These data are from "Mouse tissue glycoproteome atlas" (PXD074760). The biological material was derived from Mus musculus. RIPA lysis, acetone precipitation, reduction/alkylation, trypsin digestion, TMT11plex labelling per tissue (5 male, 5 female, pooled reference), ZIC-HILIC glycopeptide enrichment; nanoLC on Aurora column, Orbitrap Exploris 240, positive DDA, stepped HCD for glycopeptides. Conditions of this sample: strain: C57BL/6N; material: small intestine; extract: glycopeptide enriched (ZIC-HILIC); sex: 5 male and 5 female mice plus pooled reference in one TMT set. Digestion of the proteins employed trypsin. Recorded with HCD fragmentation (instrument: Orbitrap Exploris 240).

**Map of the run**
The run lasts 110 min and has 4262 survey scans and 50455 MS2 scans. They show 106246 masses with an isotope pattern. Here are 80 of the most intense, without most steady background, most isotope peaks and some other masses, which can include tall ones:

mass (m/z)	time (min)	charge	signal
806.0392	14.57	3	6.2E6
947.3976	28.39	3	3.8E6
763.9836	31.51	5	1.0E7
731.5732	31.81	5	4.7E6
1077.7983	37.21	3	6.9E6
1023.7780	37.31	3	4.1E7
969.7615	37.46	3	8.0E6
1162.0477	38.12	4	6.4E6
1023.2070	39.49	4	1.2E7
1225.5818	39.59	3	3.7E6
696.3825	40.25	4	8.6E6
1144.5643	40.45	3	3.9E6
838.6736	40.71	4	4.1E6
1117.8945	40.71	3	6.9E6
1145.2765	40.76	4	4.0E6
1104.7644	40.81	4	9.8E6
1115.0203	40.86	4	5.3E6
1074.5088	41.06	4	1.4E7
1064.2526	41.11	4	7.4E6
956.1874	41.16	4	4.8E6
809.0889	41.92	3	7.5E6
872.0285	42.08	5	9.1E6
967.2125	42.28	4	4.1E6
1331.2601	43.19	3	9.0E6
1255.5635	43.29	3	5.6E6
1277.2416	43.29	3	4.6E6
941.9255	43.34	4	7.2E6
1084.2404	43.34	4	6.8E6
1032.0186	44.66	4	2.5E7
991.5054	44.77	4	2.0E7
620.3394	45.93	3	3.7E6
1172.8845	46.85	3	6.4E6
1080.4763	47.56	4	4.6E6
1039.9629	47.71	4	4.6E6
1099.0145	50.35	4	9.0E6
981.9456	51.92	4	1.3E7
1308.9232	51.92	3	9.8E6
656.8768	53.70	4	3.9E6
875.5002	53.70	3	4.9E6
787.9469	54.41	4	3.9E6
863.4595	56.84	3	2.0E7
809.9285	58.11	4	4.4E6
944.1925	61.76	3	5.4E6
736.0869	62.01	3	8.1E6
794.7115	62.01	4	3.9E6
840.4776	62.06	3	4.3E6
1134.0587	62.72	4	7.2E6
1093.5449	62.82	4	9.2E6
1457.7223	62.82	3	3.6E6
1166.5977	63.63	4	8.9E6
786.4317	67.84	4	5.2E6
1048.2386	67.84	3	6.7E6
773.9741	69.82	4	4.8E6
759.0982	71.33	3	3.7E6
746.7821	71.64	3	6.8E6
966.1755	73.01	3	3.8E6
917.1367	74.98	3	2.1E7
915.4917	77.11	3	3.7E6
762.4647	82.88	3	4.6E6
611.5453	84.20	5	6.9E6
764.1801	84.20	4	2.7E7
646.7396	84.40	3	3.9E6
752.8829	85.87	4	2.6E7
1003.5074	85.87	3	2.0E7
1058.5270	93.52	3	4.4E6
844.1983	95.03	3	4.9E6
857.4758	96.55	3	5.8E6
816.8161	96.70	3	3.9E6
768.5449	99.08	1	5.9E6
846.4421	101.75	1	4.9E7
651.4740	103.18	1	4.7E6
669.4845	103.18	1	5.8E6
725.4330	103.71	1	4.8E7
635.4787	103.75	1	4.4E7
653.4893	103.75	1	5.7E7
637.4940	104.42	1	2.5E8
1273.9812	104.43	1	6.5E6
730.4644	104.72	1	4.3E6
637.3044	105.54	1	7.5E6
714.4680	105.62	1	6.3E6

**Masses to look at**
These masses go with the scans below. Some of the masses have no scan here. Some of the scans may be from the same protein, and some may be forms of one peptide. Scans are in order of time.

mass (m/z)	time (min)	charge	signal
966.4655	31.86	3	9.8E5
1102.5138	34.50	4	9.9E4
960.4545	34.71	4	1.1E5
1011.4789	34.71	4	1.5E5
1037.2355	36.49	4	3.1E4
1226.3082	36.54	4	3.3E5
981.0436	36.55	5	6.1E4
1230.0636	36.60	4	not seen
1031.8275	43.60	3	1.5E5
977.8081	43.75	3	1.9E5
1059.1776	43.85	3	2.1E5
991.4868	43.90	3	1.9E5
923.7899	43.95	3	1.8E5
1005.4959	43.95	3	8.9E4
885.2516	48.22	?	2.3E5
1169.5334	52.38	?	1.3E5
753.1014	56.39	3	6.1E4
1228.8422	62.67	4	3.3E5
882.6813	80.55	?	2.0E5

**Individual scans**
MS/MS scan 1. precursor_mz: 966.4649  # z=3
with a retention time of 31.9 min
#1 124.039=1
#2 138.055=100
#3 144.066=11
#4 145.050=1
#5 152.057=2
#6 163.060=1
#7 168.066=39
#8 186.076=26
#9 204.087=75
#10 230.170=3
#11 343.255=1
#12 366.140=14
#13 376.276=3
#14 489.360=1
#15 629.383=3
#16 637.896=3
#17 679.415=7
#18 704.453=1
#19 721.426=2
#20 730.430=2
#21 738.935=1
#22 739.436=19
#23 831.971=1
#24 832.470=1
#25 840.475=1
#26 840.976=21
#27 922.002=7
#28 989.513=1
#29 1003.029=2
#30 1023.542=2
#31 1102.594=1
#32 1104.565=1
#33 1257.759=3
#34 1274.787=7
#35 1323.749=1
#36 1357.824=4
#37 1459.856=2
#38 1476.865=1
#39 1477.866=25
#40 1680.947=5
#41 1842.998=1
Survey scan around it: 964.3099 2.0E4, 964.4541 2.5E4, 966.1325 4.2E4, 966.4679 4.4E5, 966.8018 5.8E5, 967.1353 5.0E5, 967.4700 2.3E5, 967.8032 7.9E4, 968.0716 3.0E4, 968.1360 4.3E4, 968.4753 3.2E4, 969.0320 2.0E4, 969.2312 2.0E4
Proposed peptide: [TMT6plex]-LN[Glycan:HexNAc4Hex5]NSQIK[TMT6plex] (0.90)
Peaks accounted for: 138.055 ox HexNAc fragment; 144.066 ox HexNAc fragment; 168.066 ox HexNAc-2H2O; 186.076 ox HexNAc-H2O; 204.087 ox HexNAc; 230.170 whole tag; 343.255 b1; 366.140 ox HexHexNAc; 376.276 y1; 489.360 y2; 637.896 Y0++; 704.453 y4; 739.436 Y1++; 840.976 Y2++; 922.002 Y3++; 1003.029 Y4++; 1274.787 Y0; 1477.866 Y1; 1680.947 Y2; 1842.998 Y3

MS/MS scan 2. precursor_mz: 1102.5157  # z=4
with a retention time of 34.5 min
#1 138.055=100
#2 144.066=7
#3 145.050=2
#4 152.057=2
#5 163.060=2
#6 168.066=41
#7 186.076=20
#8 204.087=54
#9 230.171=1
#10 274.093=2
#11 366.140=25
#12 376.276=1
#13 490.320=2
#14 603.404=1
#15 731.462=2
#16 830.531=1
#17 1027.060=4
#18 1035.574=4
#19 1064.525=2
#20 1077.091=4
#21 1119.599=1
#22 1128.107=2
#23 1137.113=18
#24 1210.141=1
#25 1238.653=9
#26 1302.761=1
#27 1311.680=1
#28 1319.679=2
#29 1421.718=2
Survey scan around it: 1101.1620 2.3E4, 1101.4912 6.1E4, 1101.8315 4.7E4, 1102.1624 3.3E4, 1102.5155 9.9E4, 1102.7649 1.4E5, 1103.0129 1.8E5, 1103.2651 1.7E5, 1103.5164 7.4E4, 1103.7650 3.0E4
Proposed peptide: [TMT6plex]-EASNHSSGAGLVQINK[TMT6plex] with an N-glycan of about 2337 Da, composition not settled (0.90)
Peaks accounted for: 138.055 ox HexNAc fragment; 144.066 ox HexNAc fragment; 168.066 ox HexNAc-2H2O; 186.076 ox HexNAc-H2O; 204.087 ox HexNAc; 230.171 whole tag; 366.140 ox HexHexNAc; 376.276 y1; 490.320 y2; 603.404 y3; 731.462 y4; 830.531 y5; 1035.574 Y0++; 1137.113 Y1++; 1210.141 Y1+Fuc++; 1238.653 Y2++; 1302.761 y11; 1311.680 Y2+Fuc++; 1319.679 Y3++

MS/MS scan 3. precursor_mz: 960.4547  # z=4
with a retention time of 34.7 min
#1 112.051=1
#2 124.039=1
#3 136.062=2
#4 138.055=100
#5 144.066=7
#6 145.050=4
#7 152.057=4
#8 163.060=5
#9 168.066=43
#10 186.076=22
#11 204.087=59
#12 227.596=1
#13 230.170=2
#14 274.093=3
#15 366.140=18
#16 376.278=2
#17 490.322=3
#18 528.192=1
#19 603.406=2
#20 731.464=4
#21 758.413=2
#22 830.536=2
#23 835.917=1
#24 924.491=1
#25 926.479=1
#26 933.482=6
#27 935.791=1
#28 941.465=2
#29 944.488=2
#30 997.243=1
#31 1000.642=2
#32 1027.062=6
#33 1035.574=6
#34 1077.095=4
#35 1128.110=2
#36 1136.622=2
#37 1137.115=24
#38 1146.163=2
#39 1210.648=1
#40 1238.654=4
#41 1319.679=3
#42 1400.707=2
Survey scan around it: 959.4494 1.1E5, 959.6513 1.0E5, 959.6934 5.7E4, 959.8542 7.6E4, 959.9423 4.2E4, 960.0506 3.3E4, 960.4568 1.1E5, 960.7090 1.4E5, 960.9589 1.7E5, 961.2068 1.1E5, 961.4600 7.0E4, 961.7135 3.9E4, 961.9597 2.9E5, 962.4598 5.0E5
Proposed peptide: [TMT6plex]-EASNHSSGAGLVQINK[TMT6plex], glycosylated (about 1769 Da of glycan, composition uncertain) (0.90)
Peaks accounted for: 138.055 ox HexNAc fragment; 144.066 ox HexNAc fragment; 168.066 ox HexNAc-2H2O; 186.076 ox HexNAc-H2O; 204.087 ox HexNAc; 230.170 whole tag; 366.140 ox HexHexNAc; 376.278 y1; 490.322 y2; 528.192 ox Hex2HexNAc; 603.406 y3; 731.464 y4; 758.413 Y1+++; 830.536 y5; 1000.642 y7; 1035.574 Y0++; 1137.115 Y1++; 1238.654 Y2++; 1319.679 Y3++; 1400.707 Y4++

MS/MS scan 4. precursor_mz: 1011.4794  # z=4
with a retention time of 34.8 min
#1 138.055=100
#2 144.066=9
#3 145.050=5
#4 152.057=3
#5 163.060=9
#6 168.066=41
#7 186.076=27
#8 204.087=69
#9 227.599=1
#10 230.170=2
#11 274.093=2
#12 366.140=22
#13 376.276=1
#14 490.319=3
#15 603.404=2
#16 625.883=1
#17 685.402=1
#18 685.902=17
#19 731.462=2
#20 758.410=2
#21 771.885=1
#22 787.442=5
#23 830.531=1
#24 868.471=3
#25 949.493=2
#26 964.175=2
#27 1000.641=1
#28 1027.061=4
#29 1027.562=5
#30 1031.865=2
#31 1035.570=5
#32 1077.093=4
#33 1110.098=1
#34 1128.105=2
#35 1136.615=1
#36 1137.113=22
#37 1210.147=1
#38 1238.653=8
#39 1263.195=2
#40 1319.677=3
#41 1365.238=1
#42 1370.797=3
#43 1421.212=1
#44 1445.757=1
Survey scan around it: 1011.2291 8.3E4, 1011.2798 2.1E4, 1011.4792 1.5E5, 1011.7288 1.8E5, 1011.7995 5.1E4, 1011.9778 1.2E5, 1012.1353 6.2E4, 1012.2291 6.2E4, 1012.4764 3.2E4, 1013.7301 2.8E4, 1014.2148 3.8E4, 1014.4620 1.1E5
Proposed peptide: [TMT6plex]-EASNHSSGAGLVQINK[TMT6plex] with an N-glycan of about 1972 Da, composition not settled, taking the precursor as the M+1 isotope peak (0.90)
Peaks accounted for: 138.055 ox HexNAc fragment; 144.066 ox HexNAc fragment; 168.066 ox HexNAc-2H2O; 186.076 ox HexNAc-H2O; 204.087 ox HexNAc; 230.170 whole tag; 366.140 ox HexHexNAc; 376.276 y1; 490.319 y2; 603.404 y3; 731.462 y4; 758.410 Y1+++; 830.531 y5; 1000.641 y7; 1035.570 Y0++; 1137.113 Y1++; 1210.147 Y1+Fuc++; 1238.653 Y2++; 1319.677 Y3++

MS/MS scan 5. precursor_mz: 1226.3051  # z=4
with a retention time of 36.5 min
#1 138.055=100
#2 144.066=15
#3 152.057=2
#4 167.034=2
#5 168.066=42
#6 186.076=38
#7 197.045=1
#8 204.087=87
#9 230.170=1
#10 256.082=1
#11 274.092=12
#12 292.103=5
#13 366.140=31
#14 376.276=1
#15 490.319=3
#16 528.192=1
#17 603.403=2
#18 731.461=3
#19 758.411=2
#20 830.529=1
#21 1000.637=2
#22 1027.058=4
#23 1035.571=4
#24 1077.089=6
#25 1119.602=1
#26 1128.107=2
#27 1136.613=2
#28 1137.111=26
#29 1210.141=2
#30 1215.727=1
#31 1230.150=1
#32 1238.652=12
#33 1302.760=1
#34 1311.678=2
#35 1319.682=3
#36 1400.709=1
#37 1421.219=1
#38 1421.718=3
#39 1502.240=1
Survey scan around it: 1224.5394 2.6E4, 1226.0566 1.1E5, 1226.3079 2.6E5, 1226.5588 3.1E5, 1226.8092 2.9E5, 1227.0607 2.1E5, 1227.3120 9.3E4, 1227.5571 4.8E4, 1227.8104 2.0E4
Proposed peptide: [TMT6plex]-EASNHSSGAGLVQINK[TMT6plex] with an N-glycan of about 2832 Da, composition not settled (0.90)
Peaks accounted for: 138.055 ox HexNAc fragment; 144.066 ox HexNAc fragment; 168.066 ox HexNAc-2H2O; 186.076 ox HexNAc-H2O; 204.087 ox HexNAc; 230.170 whole tag; 366.140 ox HexHexNAc; 376.276 y1; 490.319 y2; 528.192 ox Hex2HexNAc; 603.403 y3; 731.461 y4; 758.411 Y1+++; 830.529 y5; 1000.637 y7; 1035.571 Y0++; 1137.111 Y1++; 1210.141 Y1+Fuc++; 1215.727 y10; 1238.652 Y2++; 1302.760 y11; 1311.678 Y2+Fuc++; 1319.682 Y3++; 1400.709 Y4++

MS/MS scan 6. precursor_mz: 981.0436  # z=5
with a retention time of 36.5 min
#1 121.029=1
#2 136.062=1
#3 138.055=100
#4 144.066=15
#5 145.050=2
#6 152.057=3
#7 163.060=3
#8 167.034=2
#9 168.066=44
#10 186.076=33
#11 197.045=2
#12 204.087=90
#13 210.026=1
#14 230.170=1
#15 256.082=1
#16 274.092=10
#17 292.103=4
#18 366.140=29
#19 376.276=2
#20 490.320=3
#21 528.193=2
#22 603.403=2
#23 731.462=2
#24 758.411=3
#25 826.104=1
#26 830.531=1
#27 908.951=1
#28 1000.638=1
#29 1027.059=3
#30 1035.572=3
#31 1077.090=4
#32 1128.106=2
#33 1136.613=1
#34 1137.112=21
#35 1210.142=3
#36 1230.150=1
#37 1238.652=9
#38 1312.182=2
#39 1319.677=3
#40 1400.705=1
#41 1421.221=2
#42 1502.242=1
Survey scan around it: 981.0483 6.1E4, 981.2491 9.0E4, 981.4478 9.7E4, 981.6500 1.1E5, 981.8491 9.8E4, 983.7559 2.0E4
Proposed peptide: [TMT6plex]-EASN[Glycan:HexNAc7Hex6Fuc1NeuAc1]HSSGAGLVQINK[TMT6plex] (0.90)
Peaks accounted for: 138.055 ox HexNAc fragment; 144.066 ox HexNAc fragment; 168.066 ox HexNAc-2H2O; 186.076 ox HexNAc-H2O; 204.087 ox HexNAc; 230.170 whole tag; 274.092 ox NeuAc-H2O; 292.103 ox NeuAc; 366.140 ox HexHexNAc; 376.276 y1; 490.320 y2; 528.193 ox Hex2HexNAc; 603.403 y3; 731.462 y4; 758.411 Y1+++; 826.104 Y2+++; 830.531 y5; 1000.638 y7; 1035.572 Y0++; 1137.112 Y1++; 1210.142 Y1+Fuc++; 1238.652 Y2++; 1319.677 Y3++; 1400.705 Y4++

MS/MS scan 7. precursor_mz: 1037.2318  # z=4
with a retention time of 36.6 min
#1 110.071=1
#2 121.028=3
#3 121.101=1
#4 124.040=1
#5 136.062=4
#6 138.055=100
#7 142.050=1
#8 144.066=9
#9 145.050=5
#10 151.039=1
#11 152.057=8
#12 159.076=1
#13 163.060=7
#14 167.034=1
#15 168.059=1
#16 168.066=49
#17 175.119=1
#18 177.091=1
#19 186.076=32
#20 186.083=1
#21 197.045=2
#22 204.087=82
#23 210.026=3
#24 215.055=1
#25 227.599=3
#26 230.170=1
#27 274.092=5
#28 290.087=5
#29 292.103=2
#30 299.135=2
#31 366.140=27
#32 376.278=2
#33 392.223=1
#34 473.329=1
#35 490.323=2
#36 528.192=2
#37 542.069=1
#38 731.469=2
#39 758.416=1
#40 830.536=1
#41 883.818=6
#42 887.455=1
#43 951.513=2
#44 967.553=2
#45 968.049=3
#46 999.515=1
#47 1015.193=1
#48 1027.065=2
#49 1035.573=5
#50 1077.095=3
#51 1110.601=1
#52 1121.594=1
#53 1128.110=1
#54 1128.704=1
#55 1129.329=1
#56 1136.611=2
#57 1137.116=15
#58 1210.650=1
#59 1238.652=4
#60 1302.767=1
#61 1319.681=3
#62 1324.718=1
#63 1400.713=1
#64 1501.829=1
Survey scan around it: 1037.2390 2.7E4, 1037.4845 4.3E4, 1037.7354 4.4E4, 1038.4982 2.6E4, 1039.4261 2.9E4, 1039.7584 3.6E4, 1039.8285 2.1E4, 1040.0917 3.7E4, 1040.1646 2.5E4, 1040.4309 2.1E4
Proposed peptide: [TMT6plex]-EASNHSSGAGLVQINK[TMT6plex] with an N-glycan of about 2076 Da, composition not settled (0.90)
Peaks accounted for: 110.071 imm. H; 138.055 ox HexNAc fragment; 144.066 ox HexNAc fragment; 159.076 internal-AS; 168.066 ox HexNAc-2H2O; 186.076 ox HexNAc-H2O; 204.087 ox HexNAc; 230.170 whole tag; 274.092 ox NeuAc-H2O; 292.103 ox NeuAc; 366.140 ox HexHexNAc; 376.278 y1; 490.323 y2; 528.192 ox Hex2HexNAc; 731.469 y4; 758.416 Y1+++; 830.536 y5; 1035.573 Y0++; 1128.704 y9; 1137.116 Y1++; 1238.652 Y2++; 1302.767 y11; 1319.681 Y3++; 1400.713 Y4++

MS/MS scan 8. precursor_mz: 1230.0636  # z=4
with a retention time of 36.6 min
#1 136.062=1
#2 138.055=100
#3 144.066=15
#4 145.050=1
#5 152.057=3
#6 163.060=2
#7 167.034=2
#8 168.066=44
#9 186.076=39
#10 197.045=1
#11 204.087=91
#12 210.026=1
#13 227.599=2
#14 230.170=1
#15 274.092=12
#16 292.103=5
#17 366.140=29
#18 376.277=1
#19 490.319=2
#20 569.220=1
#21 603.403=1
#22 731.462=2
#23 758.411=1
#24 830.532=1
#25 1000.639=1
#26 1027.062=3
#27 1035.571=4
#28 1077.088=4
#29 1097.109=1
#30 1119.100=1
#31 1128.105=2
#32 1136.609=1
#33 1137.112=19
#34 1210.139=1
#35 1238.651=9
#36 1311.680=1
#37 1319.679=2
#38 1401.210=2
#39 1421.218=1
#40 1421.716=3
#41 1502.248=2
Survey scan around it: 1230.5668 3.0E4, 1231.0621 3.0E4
Proposed peptide: [TMT6plex]-EASNHSSGAGLVQINK[TMT6plex] plus an N-glycan near 2847 Da; its composition is open (0.90)
Peaks accounted for: 138.055 ox HexNAc fragment; 144.066 ox HexNAc fragment; 168.066 ox HexNAc-2H2O; 186.076 ox HexNAc-H2O; 204.087 ox HexNAc; 230.170 whole tag; 274.092 ox NeuAc-H2O; 292.103 ox NeuAc; 366.140 ox HexHexNAc; 376.277 y1; 490.319 y2; 603.403 y3; 731.462 y4; 758.411 Y1+++; 830.532 y5; 1000.639 y7; 1035.571 Y0++; 1137.112 Y1++; 1238.651 Y2++; 1319.679 Y3++

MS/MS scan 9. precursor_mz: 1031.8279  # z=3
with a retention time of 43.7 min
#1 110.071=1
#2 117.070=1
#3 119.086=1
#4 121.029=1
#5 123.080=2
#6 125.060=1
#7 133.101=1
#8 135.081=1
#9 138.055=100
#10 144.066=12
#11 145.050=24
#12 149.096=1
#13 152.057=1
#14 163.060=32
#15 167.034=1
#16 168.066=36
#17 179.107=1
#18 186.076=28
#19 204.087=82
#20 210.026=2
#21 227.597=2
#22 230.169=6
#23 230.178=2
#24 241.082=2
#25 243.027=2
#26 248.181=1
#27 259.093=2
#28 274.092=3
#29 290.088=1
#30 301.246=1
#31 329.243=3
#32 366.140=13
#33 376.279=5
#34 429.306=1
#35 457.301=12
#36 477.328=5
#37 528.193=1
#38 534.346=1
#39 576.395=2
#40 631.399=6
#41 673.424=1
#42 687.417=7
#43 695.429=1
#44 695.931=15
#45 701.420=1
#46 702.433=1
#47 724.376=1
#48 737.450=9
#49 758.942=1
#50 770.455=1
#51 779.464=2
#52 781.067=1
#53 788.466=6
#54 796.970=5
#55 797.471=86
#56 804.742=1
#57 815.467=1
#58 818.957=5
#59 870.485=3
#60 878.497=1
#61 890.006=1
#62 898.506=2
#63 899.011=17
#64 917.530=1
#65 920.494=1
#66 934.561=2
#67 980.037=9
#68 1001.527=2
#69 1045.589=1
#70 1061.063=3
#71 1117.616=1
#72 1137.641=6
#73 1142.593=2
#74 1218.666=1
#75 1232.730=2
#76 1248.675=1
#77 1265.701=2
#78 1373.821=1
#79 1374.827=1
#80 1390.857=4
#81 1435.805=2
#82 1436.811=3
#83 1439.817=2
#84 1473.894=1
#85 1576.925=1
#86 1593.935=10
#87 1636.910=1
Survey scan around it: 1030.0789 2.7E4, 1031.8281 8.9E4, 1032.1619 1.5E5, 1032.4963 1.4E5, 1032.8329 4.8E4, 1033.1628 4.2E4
Proposed peptide: [TMT6plex]-VQPFNVTK[TMT6plex] with an N-glycan of about 1703 Da, composition not settled (0.90)
Peaks accounted for: 138.055 ox HexNAc fragment; 144.066 ox HexNAc fragment; 168.066 ox HexNAc-2H2O; 186.076 ox HexNAc-H2O; 204.087 ox HexNAc; 301.246 a1; 329.243 b1; 366.140 ox HexHexNAc; 376.279 y1; 429.306 a2; 457.301 b2; 477.328 y2; 528.193 ox Hex2HexNAc; 576.395 y3; 673.424 a4; 695.931 Y0++; 701.420 b4; 797.471 Y1++; 815.467 b5; 899.011 Y2++; 917.530 y6-NH3; 934.561 y6; 980.037 Y3++; 1045.589 y7-NH3; 1061.063 Y4++; 1390.857 Y0; 1593.935 Y1

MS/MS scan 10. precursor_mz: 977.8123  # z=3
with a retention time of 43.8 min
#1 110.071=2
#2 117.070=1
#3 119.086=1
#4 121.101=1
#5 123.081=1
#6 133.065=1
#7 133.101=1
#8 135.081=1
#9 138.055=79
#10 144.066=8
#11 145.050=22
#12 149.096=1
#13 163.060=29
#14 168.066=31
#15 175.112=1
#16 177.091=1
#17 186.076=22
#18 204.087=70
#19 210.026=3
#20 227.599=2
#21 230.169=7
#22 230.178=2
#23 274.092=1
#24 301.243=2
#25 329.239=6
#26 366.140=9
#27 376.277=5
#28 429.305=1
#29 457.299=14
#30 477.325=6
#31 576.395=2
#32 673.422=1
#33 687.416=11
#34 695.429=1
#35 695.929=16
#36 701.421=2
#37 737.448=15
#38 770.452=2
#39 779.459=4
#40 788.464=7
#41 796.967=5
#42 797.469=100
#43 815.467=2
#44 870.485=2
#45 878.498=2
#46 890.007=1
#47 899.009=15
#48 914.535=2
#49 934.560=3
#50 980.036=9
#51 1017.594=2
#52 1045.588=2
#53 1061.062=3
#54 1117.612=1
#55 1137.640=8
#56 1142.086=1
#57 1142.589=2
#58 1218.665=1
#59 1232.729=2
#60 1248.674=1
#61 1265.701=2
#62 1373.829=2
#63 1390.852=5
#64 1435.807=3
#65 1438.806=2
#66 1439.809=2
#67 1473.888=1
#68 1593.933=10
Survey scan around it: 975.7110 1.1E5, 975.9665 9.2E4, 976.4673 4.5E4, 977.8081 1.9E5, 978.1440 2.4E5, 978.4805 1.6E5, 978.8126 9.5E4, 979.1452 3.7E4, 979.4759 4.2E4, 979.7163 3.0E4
Proposed peptide: [TMT6plex]-VQPFNVTK[TMT6plex], glycosylated (about 1541 Da of glycan, composition uncertain) (0.90)
Peaks accounted for: 138.055 ox HexNAc fragment; 144.066 ox HexNAc fragment; 168.066 ox HexNAc-2H2O; 186.076 ox HexNAc-H2O; 204.087 ox HexNAc; 230.169 whole tag; 301.243 a1; 329.239 b1; 366.140 ox HexHexNAc; 376.277 y1; 429.305 a2; 457.299 b2; 477.325 y2; 576.395 y3; 673.422 a4; 695.929 Y0++; 701.421 b4; 797.469 Y1++; 815.467 b5; 899.009 Y2++; 914.535 b6; 934.560 y6; 980.036 Y3++; 1045.588 y7-NH3; 1061.062 Y4++; 1142.086 Y5++; 1142.589 Y5++ isotope; 1390.852 Y0; 1593.933 Y1

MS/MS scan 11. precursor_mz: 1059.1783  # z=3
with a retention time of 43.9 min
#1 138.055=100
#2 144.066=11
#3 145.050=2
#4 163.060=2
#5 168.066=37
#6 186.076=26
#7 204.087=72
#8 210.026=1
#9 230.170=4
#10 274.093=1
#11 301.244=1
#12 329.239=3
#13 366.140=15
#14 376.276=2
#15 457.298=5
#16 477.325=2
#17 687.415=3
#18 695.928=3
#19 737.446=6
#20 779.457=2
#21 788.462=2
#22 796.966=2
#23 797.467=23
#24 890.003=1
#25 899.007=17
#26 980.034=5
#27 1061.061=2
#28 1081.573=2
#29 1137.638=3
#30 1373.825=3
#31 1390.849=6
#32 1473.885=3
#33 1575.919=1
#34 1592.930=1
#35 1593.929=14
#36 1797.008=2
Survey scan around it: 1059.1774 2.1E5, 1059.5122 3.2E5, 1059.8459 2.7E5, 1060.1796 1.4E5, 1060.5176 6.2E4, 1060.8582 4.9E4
Proposed peptide: [TMT6plex]-VQPFNVTK[TMT6plex] plus an N-glycan near 1785 Da; its composition is open (0.90)
Peaks accounted for: 138.055 ox HexNAc fragment; 144.066 ox HexNAc fragment; 168.066 ox HexNAc-2H2O; 186.076 ox HexNAc-H2O; 204.087 ox HexNAc; 230.170 whole tag; 301.244 a1; 329.239 b1; 366.140 ox HexHexNAc; 376.276 y1; 457.298 b2; 477.325 y2; 695.928 Y0++; 797.467 Y1++; 899.007 Y2++; 980.034 Y3++; 1061.061 Y4++; 1390.849 Y0; 1593.929 Y1; 1797.008 Y2

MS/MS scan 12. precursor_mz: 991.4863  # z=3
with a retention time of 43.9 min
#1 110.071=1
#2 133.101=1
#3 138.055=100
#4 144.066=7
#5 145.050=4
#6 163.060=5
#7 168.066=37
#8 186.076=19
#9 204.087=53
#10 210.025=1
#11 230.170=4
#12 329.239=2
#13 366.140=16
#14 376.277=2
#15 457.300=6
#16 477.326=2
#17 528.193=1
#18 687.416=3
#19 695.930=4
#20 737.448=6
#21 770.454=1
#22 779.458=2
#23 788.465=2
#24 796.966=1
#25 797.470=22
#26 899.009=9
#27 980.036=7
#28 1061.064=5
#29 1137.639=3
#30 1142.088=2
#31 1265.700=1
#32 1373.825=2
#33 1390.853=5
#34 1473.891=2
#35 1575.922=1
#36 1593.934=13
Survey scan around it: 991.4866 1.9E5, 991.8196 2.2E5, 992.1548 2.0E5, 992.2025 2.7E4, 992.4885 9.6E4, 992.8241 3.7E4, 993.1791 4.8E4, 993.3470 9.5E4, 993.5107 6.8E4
Proposed peptide: [TMT6plex]-VQPFNVTK[TMT6plex] with an N-glycan of about 1582 Da, composition not settled (0.90)
Peaks accounted for: 138.055 ox HexNAc fragment; 144.066 ox HexNAc fragment; 168.066 ox HexNAc-2H2O; 186.076 ox HexNAc-H2O; 204.087 ox HexNAc; 230.170 whole tag; 329.239 b1; 366.140 ox HexHexNAc; 376.277 y1; 457.300 b2; 477.326 y2; 528.193 ox Hex2HexNAc; 695.930 Y0++; 797.470 Y1++; 899.009 Y2++; 980.036 Y3++; 1061.064 Y4++; 1142.088 Y5++; 1390.853 Y0; 1593.934 Y1

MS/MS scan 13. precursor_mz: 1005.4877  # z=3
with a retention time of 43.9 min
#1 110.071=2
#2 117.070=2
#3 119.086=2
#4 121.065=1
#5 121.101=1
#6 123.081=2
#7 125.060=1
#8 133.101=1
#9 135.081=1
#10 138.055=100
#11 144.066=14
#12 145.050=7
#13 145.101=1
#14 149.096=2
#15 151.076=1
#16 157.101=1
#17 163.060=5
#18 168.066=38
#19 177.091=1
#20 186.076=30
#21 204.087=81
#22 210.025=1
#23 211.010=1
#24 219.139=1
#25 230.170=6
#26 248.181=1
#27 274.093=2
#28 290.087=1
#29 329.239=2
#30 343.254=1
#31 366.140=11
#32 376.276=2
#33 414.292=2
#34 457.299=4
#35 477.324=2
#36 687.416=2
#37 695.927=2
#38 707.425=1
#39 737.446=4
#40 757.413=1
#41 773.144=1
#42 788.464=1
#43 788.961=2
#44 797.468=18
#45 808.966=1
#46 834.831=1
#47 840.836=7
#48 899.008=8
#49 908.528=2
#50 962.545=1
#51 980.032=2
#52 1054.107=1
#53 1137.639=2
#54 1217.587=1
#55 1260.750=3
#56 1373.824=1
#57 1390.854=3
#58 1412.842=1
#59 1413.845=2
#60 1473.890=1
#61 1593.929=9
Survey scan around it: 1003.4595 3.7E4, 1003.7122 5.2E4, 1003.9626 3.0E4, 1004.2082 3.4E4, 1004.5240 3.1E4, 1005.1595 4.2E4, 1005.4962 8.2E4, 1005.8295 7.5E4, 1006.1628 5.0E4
Proposed peptide: [TMT6plex]-VQPFN[Glycan:HexNAc4Hex5]VTK[TMT6plex] as its M+1 isotope (0.90)
Peaks accounted for: 138.055 ox HexNAc fragment; 144.066 ox HexNAc fragment; 168.066 ox HexNAc-2H2O; 186.076 ox HexNAc-H2O; 204.087 ox HexNAc; 230.170 whole tag; 329.239 b1; 366.140 ox HexHexNAc; 376.276 y1; 457.299 b2; 477.324 y2; 695.927 Y0++; 797.468 Y1++; 899.008 Y2++; 980.032 Y3++; 1390.854 Y0; 1593.929 Y1

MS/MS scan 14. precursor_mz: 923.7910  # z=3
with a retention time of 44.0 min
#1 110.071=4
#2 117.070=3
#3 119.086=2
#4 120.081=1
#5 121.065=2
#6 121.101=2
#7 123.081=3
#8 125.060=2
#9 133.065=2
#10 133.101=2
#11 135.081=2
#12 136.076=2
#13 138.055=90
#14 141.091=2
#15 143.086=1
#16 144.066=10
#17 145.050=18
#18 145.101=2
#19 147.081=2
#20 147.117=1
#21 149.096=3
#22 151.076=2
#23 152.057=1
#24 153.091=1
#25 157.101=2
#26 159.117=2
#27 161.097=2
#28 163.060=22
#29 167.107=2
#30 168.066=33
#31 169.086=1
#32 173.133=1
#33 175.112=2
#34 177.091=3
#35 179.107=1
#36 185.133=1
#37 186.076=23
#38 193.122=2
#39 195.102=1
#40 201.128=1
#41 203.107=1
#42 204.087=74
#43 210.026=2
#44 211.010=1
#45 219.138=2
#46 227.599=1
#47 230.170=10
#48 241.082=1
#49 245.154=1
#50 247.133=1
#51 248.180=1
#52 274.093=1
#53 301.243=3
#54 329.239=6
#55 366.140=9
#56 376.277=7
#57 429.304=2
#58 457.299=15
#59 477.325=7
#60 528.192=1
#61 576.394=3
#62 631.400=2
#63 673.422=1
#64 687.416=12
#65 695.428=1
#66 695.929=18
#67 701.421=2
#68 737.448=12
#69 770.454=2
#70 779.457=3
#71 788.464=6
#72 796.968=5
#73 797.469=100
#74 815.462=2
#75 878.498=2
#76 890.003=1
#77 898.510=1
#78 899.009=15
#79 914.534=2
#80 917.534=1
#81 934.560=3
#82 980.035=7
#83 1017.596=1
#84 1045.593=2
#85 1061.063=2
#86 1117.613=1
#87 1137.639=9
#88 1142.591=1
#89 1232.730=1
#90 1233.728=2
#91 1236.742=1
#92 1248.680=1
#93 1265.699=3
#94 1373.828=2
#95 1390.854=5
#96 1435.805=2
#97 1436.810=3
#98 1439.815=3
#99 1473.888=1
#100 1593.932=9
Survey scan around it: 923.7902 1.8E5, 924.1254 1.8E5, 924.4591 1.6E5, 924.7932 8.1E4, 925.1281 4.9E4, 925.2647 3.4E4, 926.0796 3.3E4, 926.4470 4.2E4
Proposed peptide: [TMT6plex]-VQPFNVTK[TMT6plex], glycosylated (about 1379 Da of glycan, composition uncertain) (0.90)
Peaks accounted for: 120.081 imm. F; 138.055 ox HexNAc fragment; 144.066 ox HexNAc fragment; 168.066 ox HexNAc-2H2O; 186.076 ox HexNAc-H2O; 204.087 ox HexNAc; 230.170 whole tag; 301.243 a1; 329.239 b1; 366.140 ox HexHexNAc; 376.277 y1; 429.304 a2; 457.299 b2; 477.325 y2; 528.192 ox Hex2HexNAc; 576.394 y3; 673.422 a4; 695.929 Y0++; 701.421 b4; 797.469 Y1++; 815.462 b5; 899.009 Y2++; 914.534 b6; 917.534 y6-NH3; 934.560 y6; 980.035 Y3++; 1045.593 y7-NH3; 1061.063 Y4++; 1390.854 Y0; 1593.932 Y1

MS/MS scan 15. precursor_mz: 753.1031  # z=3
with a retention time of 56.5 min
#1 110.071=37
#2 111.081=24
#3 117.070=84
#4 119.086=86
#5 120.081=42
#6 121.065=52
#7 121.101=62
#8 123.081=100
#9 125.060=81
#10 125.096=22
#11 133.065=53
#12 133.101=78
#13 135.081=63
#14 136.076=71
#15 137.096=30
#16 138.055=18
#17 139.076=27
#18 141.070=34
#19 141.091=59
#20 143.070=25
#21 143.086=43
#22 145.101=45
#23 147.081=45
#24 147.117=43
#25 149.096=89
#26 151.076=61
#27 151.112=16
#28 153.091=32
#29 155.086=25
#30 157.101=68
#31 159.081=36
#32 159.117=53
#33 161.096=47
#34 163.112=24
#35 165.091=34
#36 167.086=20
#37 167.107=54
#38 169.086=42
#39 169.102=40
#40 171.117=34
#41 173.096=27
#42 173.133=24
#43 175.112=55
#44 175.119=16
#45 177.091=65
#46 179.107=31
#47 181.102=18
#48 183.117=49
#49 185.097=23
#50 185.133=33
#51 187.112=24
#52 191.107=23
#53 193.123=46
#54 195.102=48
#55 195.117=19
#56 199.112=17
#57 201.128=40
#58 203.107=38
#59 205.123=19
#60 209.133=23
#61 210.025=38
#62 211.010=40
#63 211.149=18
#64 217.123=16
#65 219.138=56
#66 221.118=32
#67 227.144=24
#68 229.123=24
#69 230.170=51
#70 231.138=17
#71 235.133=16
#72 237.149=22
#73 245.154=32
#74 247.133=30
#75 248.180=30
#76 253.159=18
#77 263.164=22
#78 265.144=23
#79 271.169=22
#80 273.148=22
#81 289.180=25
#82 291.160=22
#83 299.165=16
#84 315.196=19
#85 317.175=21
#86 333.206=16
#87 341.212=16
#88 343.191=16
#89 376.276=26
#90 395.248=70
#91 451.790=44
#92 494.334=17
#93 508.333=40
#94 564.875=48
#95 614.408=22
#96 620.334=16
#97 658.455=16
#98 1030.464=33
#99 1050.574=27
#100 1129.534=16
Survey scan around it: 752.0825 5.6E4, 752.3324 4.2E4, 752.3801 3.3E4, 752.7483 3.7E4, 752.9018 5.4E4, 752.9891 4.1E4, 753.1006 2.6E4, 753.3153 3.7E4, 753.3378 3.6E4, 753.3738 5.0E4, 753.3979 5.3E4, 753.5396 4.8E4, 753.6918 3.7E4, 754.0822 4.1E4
Proposed peptide: [TMT6plex]-SK[TMT6plex]DIILVSYC[Carbamidomethyl]TLGSSR (0.90)
Peaks accounted for: 136.076 imm. Y; 175.119 y1; 230.170 whole tag; 395.248 b3++; 451.790 b4++; 508.333 b5++; 564.875 b6++; 614.408 b7++; 620.334 y6; 1030.464 y9; 1129.534 y10

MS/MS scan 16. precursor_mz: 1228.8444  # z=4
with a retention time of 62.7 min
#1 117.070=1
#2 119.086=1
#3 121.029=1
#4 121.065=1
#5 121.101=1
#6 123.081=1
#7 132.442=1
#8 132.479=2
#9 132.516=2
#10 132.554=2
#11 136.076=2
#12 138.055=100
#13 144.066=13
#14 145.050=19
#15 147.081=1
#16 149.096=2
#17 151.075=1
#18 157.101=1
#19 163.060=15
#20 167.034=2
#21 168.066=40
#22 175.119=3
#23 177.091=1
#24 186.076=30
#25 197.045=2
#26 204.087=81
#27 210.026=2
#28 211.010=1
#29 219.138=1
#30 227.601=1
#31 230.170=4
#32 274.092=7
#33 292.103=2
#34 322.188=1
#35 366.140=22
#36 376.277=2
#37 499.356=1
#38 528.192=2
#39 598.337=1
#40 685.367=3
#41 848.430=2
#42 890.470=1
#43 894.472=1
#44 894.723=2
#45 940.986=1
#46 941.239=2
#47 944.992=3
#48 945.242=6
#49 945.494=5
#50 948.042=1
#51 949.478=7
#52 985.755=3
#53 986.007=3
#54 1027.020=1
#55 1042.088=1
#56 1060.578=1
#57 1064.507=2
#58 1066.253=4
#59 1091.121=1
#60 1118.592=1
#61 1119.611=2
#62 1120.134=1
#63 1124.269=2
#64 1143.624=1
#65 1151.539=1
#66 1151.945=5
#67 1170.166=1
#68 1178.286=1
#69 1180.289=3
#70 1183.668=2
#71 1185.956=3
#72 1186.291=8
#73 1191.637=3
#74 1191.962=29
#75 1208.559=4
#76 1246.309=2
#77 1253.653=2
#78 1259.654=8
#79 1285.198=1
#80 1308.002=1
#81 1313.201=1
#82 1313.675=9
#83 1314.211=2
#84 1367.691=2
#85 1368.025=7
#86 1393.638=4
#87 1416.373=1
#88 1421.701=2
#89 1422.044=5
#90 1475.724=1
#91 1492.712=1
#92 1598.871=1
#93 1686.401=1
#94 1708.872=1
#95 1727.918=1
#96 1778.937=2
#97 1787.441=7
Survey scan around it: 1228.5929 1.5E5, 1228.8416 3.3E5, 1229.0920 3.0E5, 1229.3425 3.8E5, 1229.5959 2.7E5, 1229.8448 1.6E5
Proposed peptide: [TMT6plex]-LRPLFNK[TMT6plex]SFESTVGQGSDTYSYIFR with an N-glycan of about 1541 Da, composition not settled, taking the precursor as the M+1 isotope peak (0.90)
Peaks accounted for: 136.076 imm. Y; 138.055 ox HexNAc fragment; 144.066 ox HexNAc fragment; 168.066 ox HexNAc-2H2O; 175.119 y1; 186.076 ox HexNAc-H2O; 204.087 ox HexNAc; 230.170 whole tag; 322.188 y2; 366.140 ox HexHexNAc; 499.356 b2; 528.192 ox Hex2HexNAc; 598.337 y4; 685.367 y5; 848.430 y6; 944.992 Y2++++; 945.242 Y2++++ isotope; 945.494 Y2++++ 2nd isotope; 949.478 y7; 1064.507 y8; 1124.269 Y0+++; 1151.539 y9; 1191.962 Y1+++; 1208.559 y10; 1259.654 Y2+++; 1313.675 Y3+++; 1367.691 Y4+++; 1368.025 Y4+++ isotope; 1393.638 y12; 1421.701 Y5+++; 1422.044 Y5+++ isotope; 1492.712 y13; 1787.441 Y1++

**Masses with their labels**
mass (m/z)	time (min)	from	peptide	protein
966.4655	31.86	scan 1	[TMT6plex]-LN[Glycan:HexNAc4Hex5]NSQIK[TMT6plex]	Lamp2
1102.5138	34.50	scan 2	[TMT6plex]-EASNHSSGAGLVQINK[TMT6plex] with an N-glycan of about 2337 Da, composition not settled	M6pr
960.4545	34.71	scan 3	[TMT6plex]-EASNHSSGAGLVQINK[TMT6plex], glycosylated (about 1769 Da of glycan, composition uncertain)	M6pr
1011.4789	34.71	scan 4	[TMT6plex]-EASNHSSGAGLVQINK[TMT6plex] with an N-glycan of about 1972 Da, composition not settled, taking the precursor as the M+1 isotope peak	M6pr
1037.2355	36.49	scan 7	[TMT6plex]-EASNHSSGAGLVQINK[TMT6plex], glycosylated (about 2076 Da of glycan, composition uncertain)	M6pr
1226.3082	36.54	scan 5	[TMT6plex]-EASNHSSGAGLVQINK[TMT6plex] carrying about 2832 Da of N-glycan of unsettled composition	M6pr
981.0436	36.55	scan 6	[TMT6plex]-EASN[Glycan:HexNAc7Hex6Fuc1NeuAc1]HSSGAGLVQINK[TMT6plex]	M6pr
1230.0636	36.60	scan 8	[TMT6plex]-EASNHSSGAGLVQINK[TMT6plex], glycosylated (about 2847 Da of glycan, composition uncertain)	M6pr
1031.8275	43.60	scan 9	[TMT6plex]-VQPFNVTK[TMT6plex] with an N-glycan of about 1703 Da, composition not settled	Lamp2
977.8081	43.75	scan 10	[TMT6plex]-VQPFNVTK[TMT6plex], glycosylated (about 1541 Da of glycan, composition uncertain)	Lamp2
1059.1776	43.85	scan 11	[TMT6plex]-VQPFNVTK[TMT6plex] plus an N-glycan near 1785 Da; its composition is open	Lamp2
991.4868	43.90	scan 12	[TMT6plex]-VQPFNVTK[TMT6plex] carrying about 1582 Da of N-glycan of unsettled composition	Lamp2
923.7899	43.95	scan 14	[TMT6plex]-VQPFNVTK[TMT6plex] with an N-glycan of about 1379 Da, composition not settled	Lamp2
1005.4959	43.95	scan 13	[TMT6plex]-VQPFN[Glycan:HexNAc4Hex5]VTK[TMT6plex] as its M+1 isotope	Lamp2
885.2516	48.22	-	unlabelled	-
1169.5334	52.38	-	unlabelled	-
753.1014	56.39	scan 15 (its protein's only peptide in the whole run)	[TMT6plex]-SK[TMT6plex]DIILVSYC[Carbamidomethyl]TLGSSR	Akr1c14 (rests on one peptide)
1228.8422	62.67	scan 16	[TMT6plex]-LRPLFNK[TMT6plex]SFESTVGQGSDTYSYIFR, glycosylated (about 1541 Da of glycan, composition uncertain), taking the precursor as the M+1 isotope peak	M6pr
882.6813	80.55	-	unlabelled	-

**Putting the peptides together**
- Scans 1, 9, 10, 11, 12, 13 and 14: 2 peptides of Lysosome-associated membrane glycoprotein 2 (Lamp2, P17047). These scans cover residues 279-285 and 357-364 of its 415 residues.
- Scans 2, 3, 4, 5, 6, 7, 8 and 16: 2 peptides of Cation-dependent mannose-6-phosphate receptor (M6pr, P24668). These scans cover residues 53-77 and 81-96 of its 278 residues.